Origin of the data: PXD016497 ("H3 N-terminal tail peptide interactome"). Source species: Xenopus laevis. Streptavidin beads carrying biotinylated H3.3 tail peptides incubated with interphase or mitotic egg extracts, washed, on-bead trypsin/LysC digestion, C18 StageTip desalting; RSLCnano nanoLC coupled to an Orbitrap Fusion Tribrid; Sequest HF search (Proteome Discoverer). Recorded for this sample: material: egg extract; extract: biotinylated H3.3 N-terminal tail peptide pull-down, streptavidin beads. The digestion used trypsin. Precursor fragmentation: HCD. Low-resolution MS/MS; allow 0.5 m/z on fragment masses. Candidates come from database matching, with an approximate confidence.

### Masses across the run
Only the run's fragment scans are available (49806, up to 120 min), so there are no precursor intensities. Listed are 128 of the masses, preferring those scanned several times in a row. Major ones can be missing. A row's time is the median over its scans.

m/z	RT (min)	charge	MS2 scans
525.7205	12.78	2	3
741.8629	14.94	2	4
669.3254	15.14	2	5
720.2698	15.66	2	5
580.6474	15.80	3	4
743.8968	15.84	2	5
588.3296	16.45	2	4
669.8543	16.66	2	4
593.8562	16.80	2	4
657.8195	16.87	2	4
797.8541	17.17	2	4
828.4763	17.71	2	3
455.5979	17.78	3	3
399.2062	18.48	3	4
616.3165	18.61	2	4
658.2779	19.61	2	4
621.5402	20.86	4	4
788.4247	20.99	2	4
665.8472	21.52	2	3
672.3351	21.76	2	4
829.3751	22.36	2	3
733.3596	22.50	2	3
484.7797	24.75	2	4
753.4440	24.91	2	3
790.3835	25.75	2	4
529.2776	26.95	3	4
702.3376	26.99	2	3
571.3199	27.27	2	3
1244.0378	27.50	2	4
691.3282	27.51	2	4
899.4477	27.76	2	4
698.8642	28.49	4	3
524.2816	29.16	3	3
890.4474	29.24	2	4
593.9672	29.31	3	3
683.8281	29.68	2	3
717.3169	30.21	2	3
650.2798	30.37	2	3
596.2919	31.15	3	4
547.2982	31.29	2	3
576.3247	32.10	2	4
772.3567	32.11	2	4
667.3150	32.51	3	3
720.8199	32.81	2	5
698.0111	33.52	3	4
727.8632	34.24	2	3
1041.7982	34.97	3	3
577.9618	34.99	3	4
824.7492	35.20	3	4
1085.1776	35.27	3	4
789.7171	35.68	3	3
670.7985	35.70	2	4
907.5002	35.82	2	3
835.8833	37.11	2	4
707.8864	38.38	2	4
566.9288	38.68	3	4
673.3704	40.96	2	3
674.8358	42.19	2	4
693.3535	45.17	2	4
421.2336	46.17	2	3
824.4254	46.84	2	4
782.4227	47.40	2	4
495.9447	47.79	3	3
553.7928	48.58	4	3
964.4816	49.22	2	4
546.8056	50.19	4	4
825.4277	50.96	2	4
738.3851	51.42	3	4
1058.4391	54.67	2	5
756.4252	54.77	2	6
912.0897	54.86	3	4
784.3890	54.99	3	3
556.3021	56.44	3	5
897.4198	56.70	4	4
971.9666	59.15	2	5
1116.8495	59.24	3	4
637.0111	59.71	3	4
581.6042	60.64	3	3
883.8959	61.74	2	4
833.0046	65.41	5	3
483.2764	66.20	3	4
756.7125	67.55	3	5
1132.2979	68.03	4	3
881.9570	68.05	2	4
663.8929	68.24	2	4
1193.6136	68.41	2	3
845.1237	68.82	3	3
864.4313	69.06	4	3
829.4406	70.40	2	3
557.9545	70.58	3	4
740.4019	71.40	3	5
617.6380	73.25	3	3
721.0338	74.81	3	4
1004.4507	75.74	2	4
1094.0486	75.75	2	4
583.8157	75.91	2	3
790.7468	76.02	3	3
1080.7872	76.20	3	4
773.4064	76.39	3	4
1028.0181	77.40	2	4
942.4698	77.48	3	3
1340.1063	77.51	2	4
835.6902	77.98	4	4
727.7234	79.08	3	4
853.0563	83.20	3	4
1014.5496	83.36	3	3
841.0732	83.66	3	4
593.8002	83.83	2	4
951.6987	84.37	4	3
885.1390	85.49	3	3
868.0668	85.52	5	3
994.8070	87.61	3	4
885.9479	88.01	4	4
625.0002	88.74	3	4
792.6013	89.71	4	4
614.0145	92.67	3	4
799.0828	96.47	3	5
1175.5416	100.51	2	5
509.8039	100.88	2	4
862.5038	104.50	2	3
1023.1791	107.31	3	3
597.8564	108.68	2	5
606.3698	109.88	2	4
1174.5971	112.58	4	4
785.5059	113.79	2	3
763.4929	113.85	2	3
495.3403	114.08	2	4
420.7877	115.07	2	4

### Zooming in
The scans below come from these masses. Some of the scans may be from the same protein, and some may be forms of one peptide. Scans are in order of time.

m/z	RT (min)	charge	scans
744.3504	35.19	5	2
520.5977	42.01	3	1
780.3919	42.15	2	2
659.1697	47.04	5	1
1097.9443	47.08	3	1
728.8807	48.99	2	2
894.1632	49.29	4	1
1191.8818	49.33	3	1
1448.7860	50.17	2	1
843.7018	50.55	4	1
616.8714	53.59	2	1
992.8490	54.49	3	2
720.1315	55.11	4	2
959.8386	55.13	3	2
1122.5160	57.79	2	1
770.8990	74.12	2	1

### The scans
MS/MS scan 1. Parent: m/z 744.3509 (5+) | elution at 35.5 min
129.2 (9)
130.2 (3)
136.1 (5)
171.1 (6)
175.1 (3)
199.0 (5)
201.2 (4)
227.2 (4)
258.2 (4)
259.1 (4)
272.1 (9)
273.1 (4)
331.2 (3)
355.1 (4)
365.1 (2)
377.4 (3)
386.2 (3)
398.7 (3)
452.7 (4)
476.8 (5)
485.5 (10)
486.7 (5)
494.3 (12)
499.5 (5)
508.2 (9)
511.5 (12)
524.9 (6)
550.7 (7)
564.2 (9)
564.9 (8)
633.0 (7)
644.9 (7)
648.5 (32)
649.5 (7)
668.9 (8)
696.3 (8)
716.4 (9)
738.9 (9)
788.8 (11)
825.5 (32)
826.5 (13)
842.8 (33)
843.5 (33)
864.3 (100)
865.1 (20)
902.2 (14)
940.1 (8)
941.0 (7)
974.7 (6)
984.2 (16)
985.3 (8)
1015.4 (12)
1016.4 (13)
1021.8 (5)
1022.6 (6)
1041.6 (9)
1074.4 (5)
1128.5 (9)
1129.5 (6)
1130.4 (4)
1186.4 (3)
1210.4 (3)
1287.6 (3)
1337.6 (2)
Peak annotations: 175.1 [y1]; 564.2 [y6]; 1074.4 [y19^2]; 788.8 [y21^3]; 386.2 [b3]; 902.2 [b7]; 1015.4 [b8]; 508.2 [b8^2]; 1128.5 [b9]; 1337.6 [b11-NH3]; 668.9 [b11-H2O^2]; 864.3 [y23^3 or b14^2]; 1129.5 [b9 iso1]
Best match: KEKEEEELLPESERPEMLSEQEHM[Oxidation]SISGSSAR - likely, 75%; KEKEEEELLPESERPEM[Oxidation]LSEQEHMSISGSSAR - unlikely, 15%
Too few site-determining ions to place the modification firmly.
From: Poly(U)-binding-splicing factor PUF60 isoform X1 (puf60.L, A0A8J0VKP7)

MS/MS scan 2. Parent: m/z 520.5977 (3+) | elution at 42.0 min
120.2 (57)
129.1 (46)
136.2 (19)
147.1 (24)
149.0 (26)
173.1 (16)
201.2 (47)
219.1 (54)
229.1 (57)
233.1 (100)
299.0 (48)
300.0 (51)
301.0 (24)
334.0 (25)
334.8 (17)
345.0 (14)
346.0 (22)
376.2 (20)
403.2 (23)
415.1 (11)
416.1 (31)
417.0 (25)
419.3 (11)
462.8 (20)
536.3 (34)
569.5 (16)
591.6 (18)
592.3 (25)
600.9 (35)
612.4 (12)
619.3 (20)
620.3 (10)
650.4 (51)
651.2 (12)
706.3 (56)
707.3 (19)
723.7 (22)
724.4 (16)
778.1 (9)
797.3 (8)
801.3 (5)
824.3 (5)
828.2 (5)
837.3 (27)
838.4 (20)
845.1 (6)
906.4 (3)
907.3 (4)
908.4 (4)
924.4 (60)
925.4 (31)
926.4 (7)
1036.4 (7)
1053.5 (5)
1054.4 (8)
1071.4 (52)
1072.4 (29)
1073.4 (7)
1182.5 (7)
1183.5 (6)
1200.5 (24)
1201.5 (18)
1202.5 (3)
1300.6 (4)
Peak annotations: 147.1 [y1]; 403.2 [y3]; 619.3 [y5]; 706.3 [y6]; 837.3 [y7]; 419.3 [y7^2]; 924.4 [y8]; 462.8 [y8^2]; 1071.4 [y9]; 536.3 [y9^2]; 1200.5 [y10]; 600.9 [y10^2]; 650.4 [y11^2]; 723.7 [y12^2]; 129.1 [y1-H2O]; 906.4 [y8-H2O]; 907.3 [y8-NH3]; 1053.5 [y9-H2O]; 1054.4 [y9-NH3]; 1182.5 [y10-H2O]; 233.1 [a2]; 120.2 [imm(F)]; 620.3 [y5 iso1]; 925.4 [y8 iso1]; 1072.4 [y9 iso1]; 1183.5 [y10-H2O iso1]; 1201.5 [y10 iso1]
Best match: IFVEFSMSSEKQK - confident, 99%
From: Poly(U)-binding-splicing factor PUF60 isoform X1 (puf60.L, A0A8J0VKP7)

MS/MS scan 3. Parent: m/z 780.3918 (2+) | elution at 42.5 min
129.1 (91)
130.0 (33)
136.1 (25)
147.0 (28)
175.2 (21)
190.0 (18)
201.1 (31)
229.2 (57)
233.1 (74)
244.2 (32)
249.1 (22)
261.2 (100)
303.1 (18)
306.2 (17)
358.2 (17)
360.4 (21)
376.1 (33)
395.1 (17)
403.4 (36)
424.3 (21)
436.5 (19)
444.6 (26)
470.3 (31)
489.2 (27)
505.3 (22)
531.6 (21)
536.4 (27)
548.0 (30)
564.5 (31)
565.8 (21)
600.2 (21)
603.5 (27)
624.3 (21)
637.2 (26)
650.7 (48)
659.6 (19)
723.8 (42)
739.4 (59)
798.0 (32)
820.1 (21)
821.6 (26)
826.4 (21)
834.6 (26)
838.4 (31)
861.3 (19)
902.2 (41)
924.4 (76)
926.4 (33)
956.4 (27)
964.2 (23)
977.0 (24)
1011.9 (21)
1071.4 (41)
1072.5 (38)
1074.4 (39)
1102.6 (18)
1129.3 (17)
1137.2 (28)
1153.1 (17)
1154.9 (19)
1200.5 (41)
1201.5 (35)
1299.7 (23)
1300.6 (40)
Same neutral mass as scan 2, in a different charge state and at about the same time. Shared peaks include that scan's y1, y3, y8, y9, y9^2, y10, y11^2 and y12^2.
Peak annotations: 147.0 [y1]; 403.4 [y3]; 924.4 [y8]; 1071.4 [y9]; 536.4 [y9^2]; 1200.5 [y10]; 1299.7 [y11]; 650.7 [y11^2]; 723.8 [y12^2]; 261.2 [b2]; 360.4 [b3]; 489.2 [b4]; 129.1 [y1-H2O]; 233.1 [a2]; 826.4 [a7]; 1201.5 [y10 iso1]
Best match: IFVEFSMSSEKQK - confident, 99%
From: Poly(U)-binding-splicing factor PUF60 isoform X1 (puf60.L, A0A8J0VKP7)

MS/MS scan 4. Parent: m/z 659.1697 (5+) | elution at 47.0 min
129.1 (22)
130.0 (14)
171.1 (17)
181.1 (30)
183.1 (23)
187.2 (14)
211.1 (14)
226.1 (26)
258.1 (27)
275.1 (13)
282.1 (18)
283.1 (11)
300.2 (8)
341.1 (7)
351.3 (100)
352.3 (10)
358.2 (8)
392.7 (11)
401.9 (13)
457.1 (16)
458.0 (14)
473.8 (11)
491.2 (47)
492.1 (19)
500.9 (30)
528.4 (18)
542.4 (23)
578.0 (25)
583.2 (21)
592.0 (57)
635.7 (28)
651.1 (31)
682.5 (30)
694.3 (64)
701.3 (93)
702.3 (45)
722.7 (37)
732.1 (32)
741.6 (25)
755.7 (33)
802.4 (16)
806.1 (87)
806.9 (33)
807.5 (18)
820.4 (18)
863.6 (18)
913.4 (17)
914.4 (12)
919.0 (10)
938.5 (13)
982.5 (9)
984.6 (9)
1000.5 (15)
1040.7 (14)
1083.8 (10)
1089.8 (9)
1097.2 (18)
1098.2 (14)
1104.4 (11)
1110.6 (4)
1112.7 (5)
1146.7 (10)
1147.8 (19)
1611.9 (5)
Peak annotations: 275.1 [y2]; 491.2 [y4]; 701.3 [y6]; 351.3 [y6^2]; 802.4 [y7]; 401.9 [y7^2]; 1000.5 [y9]; 500.9 [y9^2]; 171.1 [b2]; 473.8 [b9^2]; 1083.8 [b10]; 542.4 [b10^2]; 592.0 [b11^2]; 635.7 [b12^2]; 741.6 [b14^2]; 806.1 [b15^2]; 919.0 [b17^2]; 651.1 [b18^3]; 1040.7 [b19^2]; 694.3 [b19^3]; 1097.2 [b20^2]; 732.1 [b20^3]; 1146.7 [b21^2]; 129.1 [y1-H2O]; 258.1 [y2-NH3]; 982.5 [y9-H2O]; 492.1 [y4 iso1]; 702.3 [y6 iso1]
Best match: IGPKKPLPDHVSIVEPKDEIVPTTPISEQK - confident, 99%
From: Small ribosomal subunit protein uS3A (rps3-a, P02350) (or a close relative)

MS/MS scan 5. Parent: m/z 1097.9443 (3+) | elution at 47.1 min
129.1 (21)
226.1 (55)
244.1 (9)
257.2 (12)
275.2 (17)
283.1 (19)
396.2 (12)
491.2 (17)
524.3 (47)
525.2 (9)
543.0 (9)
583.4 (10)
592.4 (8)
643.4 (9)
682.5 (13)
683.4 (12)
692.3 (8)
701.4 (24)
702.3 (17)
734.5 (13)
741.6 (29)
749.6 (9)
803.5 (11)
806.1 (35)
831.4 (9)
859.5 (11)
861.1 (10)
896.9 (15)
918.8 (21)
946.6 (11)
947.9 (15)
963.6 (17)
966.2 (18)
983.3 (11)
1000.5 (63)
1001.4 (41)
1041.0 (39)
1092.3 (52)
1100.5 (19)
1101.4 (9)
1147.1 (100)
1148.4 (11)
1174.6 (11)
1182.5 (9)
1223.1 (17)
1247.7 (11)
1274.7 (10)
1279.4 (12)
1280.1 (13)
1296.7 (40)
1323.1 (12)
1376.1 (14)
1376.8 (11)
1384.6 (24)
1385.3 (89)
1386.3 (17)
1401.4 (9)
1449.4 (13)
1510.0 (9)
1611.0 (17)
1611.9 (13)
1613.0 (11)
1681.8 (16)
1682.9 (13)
Same neutral mass as scan 4, at another charge and at about the same time. The peaks in common include scan 4's b15^2, b17^2, b19^2, b21^2, y2, y4, y6 and y9.
Peak annotations: 275.2 [y2]; 491.2 [y4]; 701.4 [y6]; 1000.5 [y9]; 1681.8 [y15]; 1280.1 [y23^2]; 1384.6 [y25^2]; 396.2 [b4]; 524.3 [b5]; 734.5 [b7]; 741.6 [b14^2]; 1611.0 [b15]; 806.1 [b15^2]; 918.8 [b17^2]; 1041.0 [b19^2]; 1147.1 [b21^2]; 1296.7 [b24^2]; 1401.4 [b26^2]; 963.6 [b27^3]; 257.2 [y2-H2O]; 803.5 [a8]; 896.9 [y16-H2O^2 or b25^3]; 946.6 [b9 or y17-H2O^2]; 1092.3 [precursor-H2O^3]; 525.2 [b5 iso1]; 1001.4 [y9 iso1]; 1611.9 [b15 iso1]; 1682.9 [y15 iso1]
Best match: IGPKKPLPDHVSIVEPKDEIVPTTPISEQK - confident, 99%
From: Small ribosomal subunit protein uS3A (rps3-a, P02350) (or a close relative)

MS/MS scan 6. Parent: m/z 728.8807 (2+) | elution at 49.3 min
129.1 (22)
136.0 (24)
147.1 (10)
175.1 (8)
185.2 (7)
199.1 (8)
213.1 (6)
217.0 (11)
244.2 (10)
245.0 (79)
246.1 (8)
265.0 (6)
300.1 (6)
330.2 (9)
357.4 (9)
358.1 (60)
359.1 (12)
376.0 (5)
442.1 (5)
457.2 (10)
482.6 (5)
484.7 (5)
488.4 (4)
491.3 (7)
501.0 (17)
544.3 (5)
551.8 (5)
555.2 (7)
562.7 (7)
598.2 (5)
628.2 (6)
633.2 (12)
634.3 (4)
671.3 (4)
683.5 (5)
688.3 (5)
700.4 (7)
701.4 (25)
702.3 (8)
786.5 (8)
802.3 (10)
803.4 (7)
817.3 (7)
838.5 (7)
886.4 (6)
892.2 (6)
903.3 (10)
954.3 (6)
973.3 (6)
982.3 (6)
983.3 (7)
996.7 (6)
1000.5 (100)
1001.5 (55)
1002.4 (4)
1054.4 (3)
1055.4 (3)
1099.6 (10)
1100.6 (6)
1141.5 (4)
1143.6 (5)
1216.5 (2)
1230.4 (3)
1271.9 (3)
Against scan 5, the neutral mass is about 1835.06 Da lighter. Shared peaks include scan 5's y4, y6 and y9.
Peak annotations: 147.1 [y1]; 491.3 [y4]; 701.4 [y6]; 802.3 [y7]; 903.3 [y8]; 1000.5 [y9]; 501.0 [y9^2]; 1099.6 [y10]; 671.3 [y12^2]; 245.0 [b2]; 358.1 [b3]; 457.2 [b4]; 129.1 [y1-H2O]; 683.5 [y6-H2O]; 886.4 [y8-NH3]; 217.0 [a2]; 330.2 [a3]; 359.1 [b3 iso1]; 702.3 [y6 iso1]; 1001.5 [y9 iso1]; 1100.6 [y10 iso1]
Best match: DEIVPTTPISEQK - confident, 99%
From: Small ribosomal subunit protein uS3A (rps3-a, P02350) (or a close relative)

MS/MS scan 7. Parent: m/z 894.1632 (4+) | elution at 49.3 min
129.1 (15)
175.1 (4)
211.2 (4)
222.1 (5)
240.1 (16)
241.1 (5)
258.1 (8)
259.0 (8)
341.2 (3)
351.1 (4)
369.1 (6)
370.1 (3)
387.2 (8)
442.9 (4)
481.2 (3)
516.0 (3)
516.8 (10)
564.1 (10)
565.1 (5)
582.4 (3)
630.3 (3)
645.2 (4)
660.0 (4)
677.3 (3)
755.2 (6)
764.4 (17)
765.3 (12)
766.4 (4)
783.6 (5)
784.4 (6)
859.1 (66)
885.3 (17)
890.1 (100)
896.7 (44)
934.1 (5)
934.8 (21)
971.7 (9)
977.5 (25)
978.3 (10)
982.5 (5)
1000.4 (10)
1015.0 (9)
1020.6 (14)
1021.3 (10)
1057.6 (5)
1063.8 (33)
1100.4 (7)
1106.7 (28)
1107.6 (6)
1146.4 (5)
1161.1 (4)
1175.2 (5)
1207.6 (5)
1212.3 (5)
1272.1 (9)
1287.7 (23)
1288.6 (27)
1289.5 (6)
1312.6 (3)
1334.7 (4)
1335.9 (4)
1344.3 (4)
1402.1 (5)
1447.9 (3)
Peak annotations: 175.1 [y1]; 564.1 [y6]; 677.3 [y7]; 764.4 [y8]; 516.8 [y10^2]; 1287.7 [y23^2]; 859.1 [y23^3]; 1344.3 [y24^2]; 896.7 [y24^3]; 977.5 [y26^3]; 258.1 [b2]; 387.2 [b3]; 645.2 [b5]; 1000.4 [b8]; 240.1 [b2-H2O]; 369.1 [b3-H2O]
Best match: EKEEEELLPESERPEMLSEQEHMSISGSSAR - confident, 98%
From: Poly(U)-binding-splicing factor PUF60 isoform X1 (puf60.L, A0A8J0VKP7)

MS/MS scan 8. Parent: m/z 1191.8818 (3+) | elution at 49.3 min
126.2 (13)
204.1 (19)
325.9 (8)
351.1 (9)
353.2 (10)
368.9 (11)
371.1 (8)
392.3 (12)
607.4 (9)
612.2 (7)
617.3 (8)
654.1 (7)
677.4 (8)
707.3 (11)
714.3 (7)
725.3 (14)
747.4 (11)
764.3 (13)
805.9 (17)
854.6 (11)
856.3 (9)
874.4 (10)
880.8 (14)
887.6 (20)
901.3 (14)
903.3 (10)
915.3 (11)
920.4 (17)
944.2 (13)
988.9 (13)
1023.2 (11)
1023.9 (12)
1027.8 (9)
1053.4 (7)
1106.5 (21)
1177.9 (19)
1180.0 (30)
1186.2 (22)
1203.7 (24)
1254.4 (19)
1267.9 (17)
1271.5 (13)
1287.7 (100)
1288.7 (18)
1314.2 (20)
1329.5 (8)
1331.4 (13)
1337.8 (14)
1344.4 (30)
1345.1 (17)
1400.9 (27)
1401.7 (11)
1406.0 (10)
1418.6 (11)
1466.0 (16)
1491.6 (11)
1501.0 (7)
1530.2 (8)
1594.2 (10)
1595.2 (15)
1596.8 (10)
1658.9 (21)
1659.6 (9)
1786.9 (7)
Same neutral mass as scan 7, at another charge and at about the same time. The peaks in common include scan 7's y7, y8, y23^2 and y24^2.
Peak annotations: 677.4 [y7]; 764.3 [y8]; 1418.6 [y13]; 988.9 [y18^2]; 1287.7 [y23^2]; 1344.4 [y24^2]; 1400.9 [y25^2]; 1530.2 [y27^2]; 1594.2 [y28^2]; 1658.9 [y29^2]; 1106.5 [y29^3]; 1406.0 [b23^2]; 747.4 [y8-NH3]; 1331.4 [b22-H2O^2]; 617.3 [a5]; 1271.5 [b21^2 or y12-H2O]; 1186.2 [precursor-H2O^3]
Best match: EKEEEELLPESERPEMLSEQEHMSISGSSAR - probable, 90%
From: Poly(U)-binding-splicing factor PUF60 isoform X1 (puf60.L, A0A8J0VKP7)

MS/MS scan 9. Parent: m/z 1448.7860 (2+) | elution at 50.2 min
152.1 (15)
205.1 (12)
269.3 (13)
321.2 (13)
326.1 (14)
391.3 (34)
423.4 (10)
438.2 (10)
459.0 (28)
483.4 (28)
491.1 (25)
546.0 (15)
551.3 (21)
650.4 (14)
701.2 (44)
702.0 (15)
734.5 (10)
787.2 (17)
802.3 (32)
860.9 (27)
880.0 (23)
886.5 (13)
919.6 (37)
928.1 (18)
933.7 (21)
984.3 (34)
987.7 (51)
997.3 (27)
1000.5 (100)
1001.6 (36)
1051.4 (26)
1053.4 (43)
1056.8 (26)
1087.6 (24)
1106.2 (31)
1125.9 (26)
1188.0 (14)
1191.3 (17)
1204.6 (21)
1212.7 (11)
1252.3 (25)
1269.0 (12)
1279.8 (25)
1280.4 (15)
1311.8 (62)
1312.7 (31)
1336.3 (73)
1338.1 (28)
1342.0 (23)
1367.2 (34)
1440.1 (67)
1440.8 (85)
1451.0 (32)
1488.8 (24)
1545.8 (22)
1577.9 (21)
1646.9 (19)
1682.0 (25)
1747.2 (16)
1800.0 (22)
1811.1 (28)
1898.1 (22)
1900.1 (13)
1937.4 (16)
Against scan 5, the neutral mass is about 395.25 Da lighter. The peaks in common include that scan's y4, y6, y9, y15 and y23^2.
Peak annotations: 491.1 [y4]; 701.2 [y6]; 802.3 [y7]; 1000.5 [y9]; 1212.7 [y11]; 1682.0 [y15]; 1811.1 [y16]; 1279.8 [y23^2]; 1336.3 [y24^2]; 551.3 [b5]; 987.7 [b9]; 1440.8 [b13]; 1311.8 [b24^2]; 886.5 [y8-NH3]; 321.2 [b3-H2O]; 1440.1 [precursor-H2O^2]; 1001.6 [y9 iso1]
Best match: KPLPDHVSIVEPKDEIVPTTPISEQK - confident, 98%
From: Small ribosomal subunit protein uS3A (rps3-a, P02350) (or a close relative)

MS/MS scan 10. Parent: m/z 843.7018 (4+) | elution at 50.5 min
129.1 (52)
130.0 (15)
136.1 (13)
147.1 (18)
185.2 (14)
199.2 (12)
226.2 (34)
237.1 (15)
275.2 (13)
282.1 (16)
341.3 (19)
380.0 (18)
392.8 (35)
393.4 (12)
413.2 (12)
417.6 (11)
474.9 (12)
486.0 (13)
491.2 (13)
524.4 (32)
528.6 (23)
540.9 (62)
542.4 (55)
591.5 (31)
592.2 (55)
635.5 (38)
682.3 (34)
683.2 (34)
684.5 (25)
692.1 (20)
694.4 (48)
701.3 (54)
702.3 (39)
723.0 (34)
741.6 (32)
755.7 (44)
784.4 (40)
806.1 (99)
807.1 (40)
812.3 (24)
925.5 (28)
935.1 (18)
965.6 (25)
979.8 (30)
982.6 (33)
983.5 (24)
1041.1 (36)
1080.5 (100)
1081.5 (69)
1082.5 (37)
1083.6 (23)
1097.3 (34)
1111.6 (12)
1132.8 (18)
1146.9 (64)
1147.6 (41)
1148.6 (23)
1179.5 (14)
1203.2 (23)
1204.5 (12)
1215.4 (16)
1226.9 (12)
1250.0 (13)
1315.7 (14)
Against scan 4, the neutral mass is about 79.97 Da heavier. The peaks in common include scan 4's b15^2, b19^2, b19^3, b20^2, b21^2, y2, y4 and y6. Moved by the same mass, divided by the ion's charge: scan 4's y9 to 1080.5, y9^2 to 540.9.
Peak annotations: 147.1 [y1]; 275.2 [y2]; 491.2 [y4]; 701.3 [y6]; 1080.5 [y9]; 540.9 [y9^2]; 1179.5 [y10]; 524.4 [b5]; 542.4 [b10^2]; 592.2 [b11^2]; 635.5 [b12^2]; 692.1 [b13^2]; 741.6 [b14^2]; 806.1 [b15^2]; 1041.1 [b19^2]; 694.4 [b19^3]; 1097.3 [b20^2]; 1146.9 [b21^2]; 129.1 [y1-H2O]; 784.4 [y7-H3PO4]; 965.6 [y8-H2O]; 982.6 [y9-H3PO4]; 1081.5 [y9 iso1]
Best match: IGPKKPLPDHVSIVEPKDEIVPTT[Phospho]PISEQK - probable, 95%
From: Small ribosomal subunit protein uS3A (rps3-a, P02350) (or a close relative)

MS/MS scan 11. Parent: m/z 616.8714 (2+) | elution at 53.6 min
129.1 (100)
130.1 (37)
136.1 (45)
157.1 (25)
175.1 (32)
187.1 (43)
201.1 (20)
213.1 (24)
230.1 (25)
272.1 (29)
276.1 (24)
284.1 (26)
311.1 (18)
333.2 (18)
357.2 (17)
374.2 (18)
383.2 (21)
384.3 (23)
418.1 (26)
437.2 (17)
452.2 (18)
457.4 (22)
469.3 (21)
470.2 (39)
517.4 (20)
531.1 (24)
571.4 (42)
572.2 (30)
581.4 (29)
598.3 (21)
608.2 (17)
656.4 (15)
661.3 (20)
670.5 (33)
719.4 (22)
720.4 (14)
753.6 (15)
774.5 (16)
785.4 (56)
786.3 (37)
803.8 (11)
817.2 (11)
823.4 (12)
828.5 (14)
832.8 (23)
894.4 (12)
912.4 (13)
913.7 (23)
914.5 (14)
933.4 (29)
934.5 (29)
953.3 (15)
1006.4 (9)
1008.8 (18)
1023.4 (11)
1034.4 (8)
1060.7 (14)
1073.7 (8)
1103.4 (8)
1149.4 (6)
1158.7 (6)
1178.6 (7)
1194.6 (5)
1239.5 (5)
Peak annotations: 175.1 [y1]; 571.4 [y5]; 670.5 [y6]; 785.4 [y7]; 913.7 [y8]; 457.4 [y8^2]; 1060.7 [y9]; 531.1 [y9^2]; 581.4 [y10^2]; 719.4 [b7]; 157.1 [y1-H2O]; 383.2 [y3-H2O]; 384.3 [y3-NH3 or y7-H2O^2]; 786.3 [y7 iso1]; 914.5 [y8 iso1]
Best match: ATFKDVGLLLR - confident, 99%
From: Structural maintenance of chromosomes protein 4 (smc4, P50532)

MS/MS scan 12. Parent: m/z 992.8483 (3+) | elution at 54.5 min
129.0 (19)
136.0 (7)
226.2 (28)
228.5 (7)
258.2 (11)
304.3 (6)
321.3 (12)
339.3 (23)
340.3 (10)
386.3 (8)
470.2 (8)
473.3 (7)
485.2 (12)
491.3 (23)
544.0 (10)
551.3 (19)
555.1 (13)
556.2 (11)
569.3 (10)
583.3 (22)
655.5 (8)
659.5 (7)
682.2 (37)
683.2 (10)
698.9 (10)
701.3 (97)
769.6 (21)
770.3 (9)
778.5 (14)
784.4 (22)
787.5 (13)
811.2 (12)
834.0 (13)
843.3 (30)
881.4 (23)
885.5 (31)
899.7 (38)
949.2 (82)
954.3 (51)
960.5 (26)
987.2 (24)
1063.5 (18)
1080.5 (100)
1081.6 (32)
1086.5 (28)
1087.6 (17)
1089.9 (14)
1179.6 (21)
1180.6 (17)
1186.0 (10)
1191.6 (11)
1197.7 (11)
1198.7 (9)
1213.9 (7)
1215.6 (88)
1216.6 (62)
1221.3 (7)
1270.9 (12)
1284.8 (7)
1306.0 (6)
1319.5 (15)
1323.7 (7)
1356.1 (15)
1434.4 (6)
Relative to scan 9, this peptide measures about 79.97 Da heavier. Recurring here: that scan's b5, y4 and y6. Shifted by that mass, divided by the ion's charge: that scan's y9 to 1080.5, y23^2 to 1319.5.
Peak annotations: 491.3 [y4]; 701.3 [y6]; 1080.5 [y9]; 1179.6 [y10]; 881.4 [y15^2]; 1213.9 [y21^2]; 1319.5 [y23^2]; 226.2 [b2]; 339.3 [b3]; 551.3 [b5]; 787.5 [b7]; 544.0 [b10^2]; 1215.6 [b11]; 778.5 [b14^2]; 843.3 [b15^2]; 899.7 [b16^2]; 949.2 [b17^2]; 129.0 [y1-H2O]; 258.2 [y2-NH3]; 473.3 [y4-H2O]; 784.4 [y7-H3PO4]; 885.5 [y8-H3PO4]; 1063.5 [y9-NH3]; 1323.7 [y12-H3PO4]; 1197.7 [b11-H2O]; 834.0 [b15-H2O^2]; 1089.9 [b20-H3PO4^2]; 1284.8 [a12]; 1086.5 [b10 or y19-H2O^2]; 1270.9 [y23-H3PO4^2 or y22^2]; 960.5 [precursor-H3PO4^3]; 1180.6 [y10 iso1]; 1198.7 [b11-H2O iso1]; 1216.6 [b11 iso1]
Best match: KPLPDHVSIVEPKDEIVPTT[Phospho]PISEQK - probable, 90%; KPLPDHVSIVEPKDEIVPT[Phospho]TPISEQK - unlikely, 10%
Too few site-determining ions to place the modification firmly.
From: Small ribosomal subunit protein uS3A (rps3-a, P02350) (or a close relative)

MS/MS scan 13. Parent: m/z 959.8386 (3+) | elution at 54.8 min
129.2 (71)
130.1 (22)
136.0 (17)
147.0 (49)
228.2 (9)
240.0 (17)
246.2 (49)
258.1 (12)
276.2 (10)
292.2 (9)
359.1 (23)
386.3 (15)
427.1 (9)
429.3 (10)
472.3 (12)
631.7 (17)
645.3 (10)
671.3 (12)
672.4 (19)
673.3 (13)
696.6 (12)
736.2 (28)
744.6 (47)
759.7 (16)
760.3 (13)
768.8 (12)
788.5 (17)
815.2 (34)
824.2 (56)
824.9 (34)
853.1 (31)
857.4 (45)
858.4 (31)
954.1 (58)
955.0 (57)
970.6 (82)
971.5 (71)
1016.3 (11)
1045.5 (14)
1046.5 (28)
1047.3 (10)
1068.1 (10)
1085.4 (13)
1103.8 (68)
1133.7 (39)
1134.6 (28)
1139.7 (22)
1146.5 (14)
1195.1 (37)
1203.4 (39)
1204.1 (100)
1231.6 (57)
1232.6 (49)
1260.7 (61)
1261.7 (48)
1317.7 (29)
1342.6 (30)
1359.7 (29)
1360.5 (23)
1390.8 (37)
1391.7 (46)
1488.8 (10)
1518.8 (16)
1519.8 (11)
Peak annotations: 147.0 [y1]; 246.2 [y2]; 472.3 [y4]; 672.4 [y6]; 1045.5 [y9]; 1231.6 [y11]; 1359.7 [y12]; 744.6 [y13^2]; 1195.1 [y20^2]; 276.2 [b3]; 645.3 [b6]; 857.4 [b8]; 429.3 [b8^2]; 970.6 [b9]; 1133.7 [b10]; 1390.8 [b12]; 1518.8 [b13]; 824.2 [b14^2]; 1046.5 [b18^2]; 1103.8 [b19^2]; 1203.4 [b21^2]; 129.2 [y1-H2O]; 228.2 [y2-H2O]; 671.3 [y12-H2O^2]; 258.1 [b3-H2O]; 736.2 [b19^3 or y13-NH3^2]; 954.1 [precursor-H2O^3]; 136.0 [imm(Y)]; 858.4 [b8 iso1]; 1134.6 [b10 iso1]; 1232.6 [y11 iso1]; 1360.5 [y12 iso1]; 1519.8 [b13 iso1]
Best match: FGAVNRVIIYQEKQGEEEDAEIIVK - confident, 99%
From: Poly(U)-binding-splicing factor PUF60 isoform X1 (puf60.L, A0A8J0VKP7)

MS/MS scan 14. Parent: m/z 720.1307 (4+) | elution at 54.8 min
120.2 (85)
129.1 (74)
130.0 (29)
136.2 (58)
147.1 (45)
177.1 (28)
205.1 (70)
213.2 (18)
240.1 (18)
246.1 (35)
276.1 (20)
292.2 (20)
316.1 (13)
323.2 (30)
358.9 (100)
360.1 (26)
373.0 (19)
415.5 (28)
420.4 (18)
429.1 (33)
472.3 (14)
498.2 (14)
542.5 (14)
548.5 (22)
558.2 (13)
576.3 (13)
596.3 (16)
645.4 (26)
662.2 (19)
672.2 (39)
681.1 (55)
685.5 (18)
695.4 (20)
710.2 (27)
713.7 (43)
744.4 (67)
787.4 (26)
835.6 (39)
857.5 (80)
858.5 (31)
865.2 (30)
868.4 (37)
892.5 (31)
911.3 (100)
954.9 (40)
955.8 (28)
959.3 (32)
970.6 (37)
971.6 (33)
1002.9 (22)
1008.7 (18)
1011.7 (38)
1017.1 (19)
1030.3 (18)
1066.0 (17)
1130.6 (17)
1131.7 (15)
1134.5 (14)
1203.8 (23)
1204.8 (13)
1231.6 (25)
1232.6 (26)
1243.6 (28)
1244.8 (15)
The same neutral mass as scan 13, at another charge and at about the same time. Recurring here: scan 13's b8, b8^2, b9, b21^2, y1, y2, y4 and y11.
Peak annotations: 147.1 [y1]; 246.1 [y2]; 472.3 [y4]; 787.4 [y7]; 1231.6 [y11]; 954.9 [y16^2]; 868.4 [y22^3]; 205.1 [b2]; 276.1 [b3]; 645.4 [b6]; 323.2 [b6^2]; 857.5 [b8]; 429.1 [b8^2]; 970.6 [b9]; 1203.8 [b21^2]; 129.1 [y1-H2O]; 177.1 [a2]; 744.4 [b7 or y13^2]; 136.2 [imm(Y)]; 858.5 [b8 iso1]
Best match: FGAVNRVIIYQEKQGEEEDAEIIVK - confident, 99%
From: Poly(U)-binding-splicing factor PUF60 isoform X1 (puf60.L, A0A8J0VKP7)

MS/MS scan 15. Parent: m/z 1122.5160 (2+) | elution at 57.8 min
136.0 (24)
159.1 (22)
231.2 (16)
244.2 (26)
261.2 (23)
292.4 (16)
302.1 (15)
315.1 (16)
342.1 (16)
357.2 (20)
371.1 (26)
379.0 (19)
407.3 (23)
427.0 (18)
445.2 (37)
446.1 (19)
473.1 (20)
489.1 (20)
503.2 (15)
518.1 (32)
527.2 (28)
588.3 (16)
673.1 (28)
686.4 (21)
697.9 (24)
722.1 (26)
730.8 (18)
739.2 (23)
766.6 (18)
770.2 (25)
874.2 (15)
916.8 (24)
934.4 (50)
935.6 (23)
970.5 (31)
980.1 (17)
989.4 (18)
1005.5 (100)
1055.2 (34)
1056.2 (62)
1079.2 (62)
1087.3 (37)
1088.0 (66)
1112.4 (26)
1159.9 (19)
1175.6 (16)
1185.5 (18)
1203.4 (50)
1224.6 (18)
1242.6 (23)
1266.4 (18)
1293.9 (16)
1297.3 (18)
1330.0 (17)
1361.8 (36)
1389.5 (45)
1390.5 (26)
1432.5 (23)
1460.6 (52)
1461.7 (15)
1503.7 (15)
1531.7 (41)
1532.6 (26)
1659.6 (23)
Peak annotations: no ion series assigned
Best match: not identified

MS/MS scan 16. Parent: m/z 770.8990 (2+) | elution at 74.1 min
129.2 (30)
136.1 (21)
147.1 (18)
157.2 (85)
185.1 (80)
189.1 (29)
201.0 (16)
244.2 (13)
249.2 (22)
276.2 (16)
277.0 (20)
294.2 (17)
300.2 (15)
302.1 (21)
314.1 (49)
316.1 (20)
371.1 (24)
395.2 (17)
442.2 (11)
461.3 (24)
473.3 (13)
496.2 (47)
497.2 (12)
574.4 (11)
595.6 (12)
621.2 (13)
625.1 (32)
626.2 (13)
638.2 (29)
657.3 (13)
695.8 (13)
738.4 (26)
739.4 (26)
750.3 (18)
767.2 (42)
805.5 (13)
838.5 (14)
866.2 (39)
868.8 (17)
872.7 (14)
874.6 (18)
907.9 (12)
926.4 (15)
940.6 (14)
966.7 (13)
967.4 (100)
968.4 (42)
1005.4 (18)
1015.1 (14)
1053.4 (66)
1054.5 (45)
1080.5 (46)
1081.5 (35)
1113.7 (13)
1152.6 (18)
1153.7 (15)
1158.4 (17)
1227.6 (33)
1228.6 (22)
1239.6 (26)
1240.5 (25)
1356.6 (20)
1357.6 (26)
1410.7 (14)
Peak annotations: 147.1 [y1]; 294.2 [y2]; 395.2 [y3]; 638.2 [y5]; 767.2 [y6]; 866.2 [y7]; 967.4 [y8]; 1080.5 [y9]; 1227.6 [y10]; 1356.6 [y11]; 185.1 [b2]; 314.1 [b3]; 461.3 [b4]; 574.4 [b5]; 276.2 [y2-H2O]; 277.0 [y2-NH3]; 621.2 [y5-NH3]; 750.3 [y6-NH3]; 657.3 [b6-H2O]; 157.2 [a2]; 968.4 [y8 iso1]; 1081.5 [y9 iso1]; 1228.6 [y10 iso1]
Best match: AIEFLTVENETFK - confident, 99%
From: Structural maintenance of chromosomes protein 4 (smc4, P50532)

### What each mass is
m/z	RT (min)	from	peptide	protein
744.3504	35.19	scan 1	KEKEEEELLPESERPEMLSEQEHM[Oxidation]SISGSSAR (site uncertain)	puf60.L
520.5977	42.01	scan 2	IFVEFSMSSEKQK	puf60.L
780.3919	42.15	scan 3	IFVEFSMSSEKQK	puf60.L
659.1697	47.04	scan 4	IGPKKPLPDHVSIVEPKDEIVPTTPISEQK	rps3-a (or a close relative)
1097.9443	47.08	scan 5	IGPKKPLPDHVSIVEPKDEIVPTTPISEQK	rps3-a (or a close relative)
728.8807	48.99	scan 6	DEIVPTTPISEQK	rps3-a (or a close relative)
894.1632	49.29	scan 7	EKEEEELLPESERPEMLSEQEHMSISGSSAR	puf60.L
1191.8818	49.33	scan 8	EKEEEELLPESERPEMLSEQEHMSISGSSAR	puf60.L
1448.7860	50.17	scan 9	KPLPDHVSIVEPKDEIVPTTPISEQK	rps3-a (or a close relative)
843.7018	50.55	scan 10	IGPKKPLPDHVSIVEPKDEIVPTT[Phospho]PISEQK	rps3-a (or a close relative)
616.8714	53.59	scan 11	ATFKDVGLLLR	smc4
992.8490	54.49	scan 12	KPLPDHVSIVEPKDEIVPTT[Phospho]PISEQK (site uncertain)	rps3-a (or a close relative)
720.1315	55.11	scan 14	FGAVNRVIIYQEKQGEEEDAEIIVK	puf60.L
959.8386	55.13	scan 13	FGAVNRVIIYQEKQGEEEDAEIIVK	puf60.L
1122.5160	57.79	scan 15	unassigned	-
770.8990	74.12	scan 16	AIEFLTVENETFK	smc4

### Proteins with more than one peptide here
- Scans 1, 2, 3, 7, 8, 13 and 14: 4 peptides of Poly(U)-binding-splicing factor PUF60 isoform X1 (puf60.L, A0A8J0VKP7). These scans cover residues 387-418 and 460-497 of its 529 residues.
- Scans 4, 5, 6, 9, 10 and 12: 3 peptides of Small ribosomal subunit protein uS3A (rps3-a, P02350). These scans cover residues 198-227 of its 246 residues. Each could also come from a close relative.
- Scans 11 and 16: 2 peptides of Structural maintenance of chromosomes protein 4 (smc4, P50532). These scans cover residues 198-208 and 299-311 of its 1290 residues.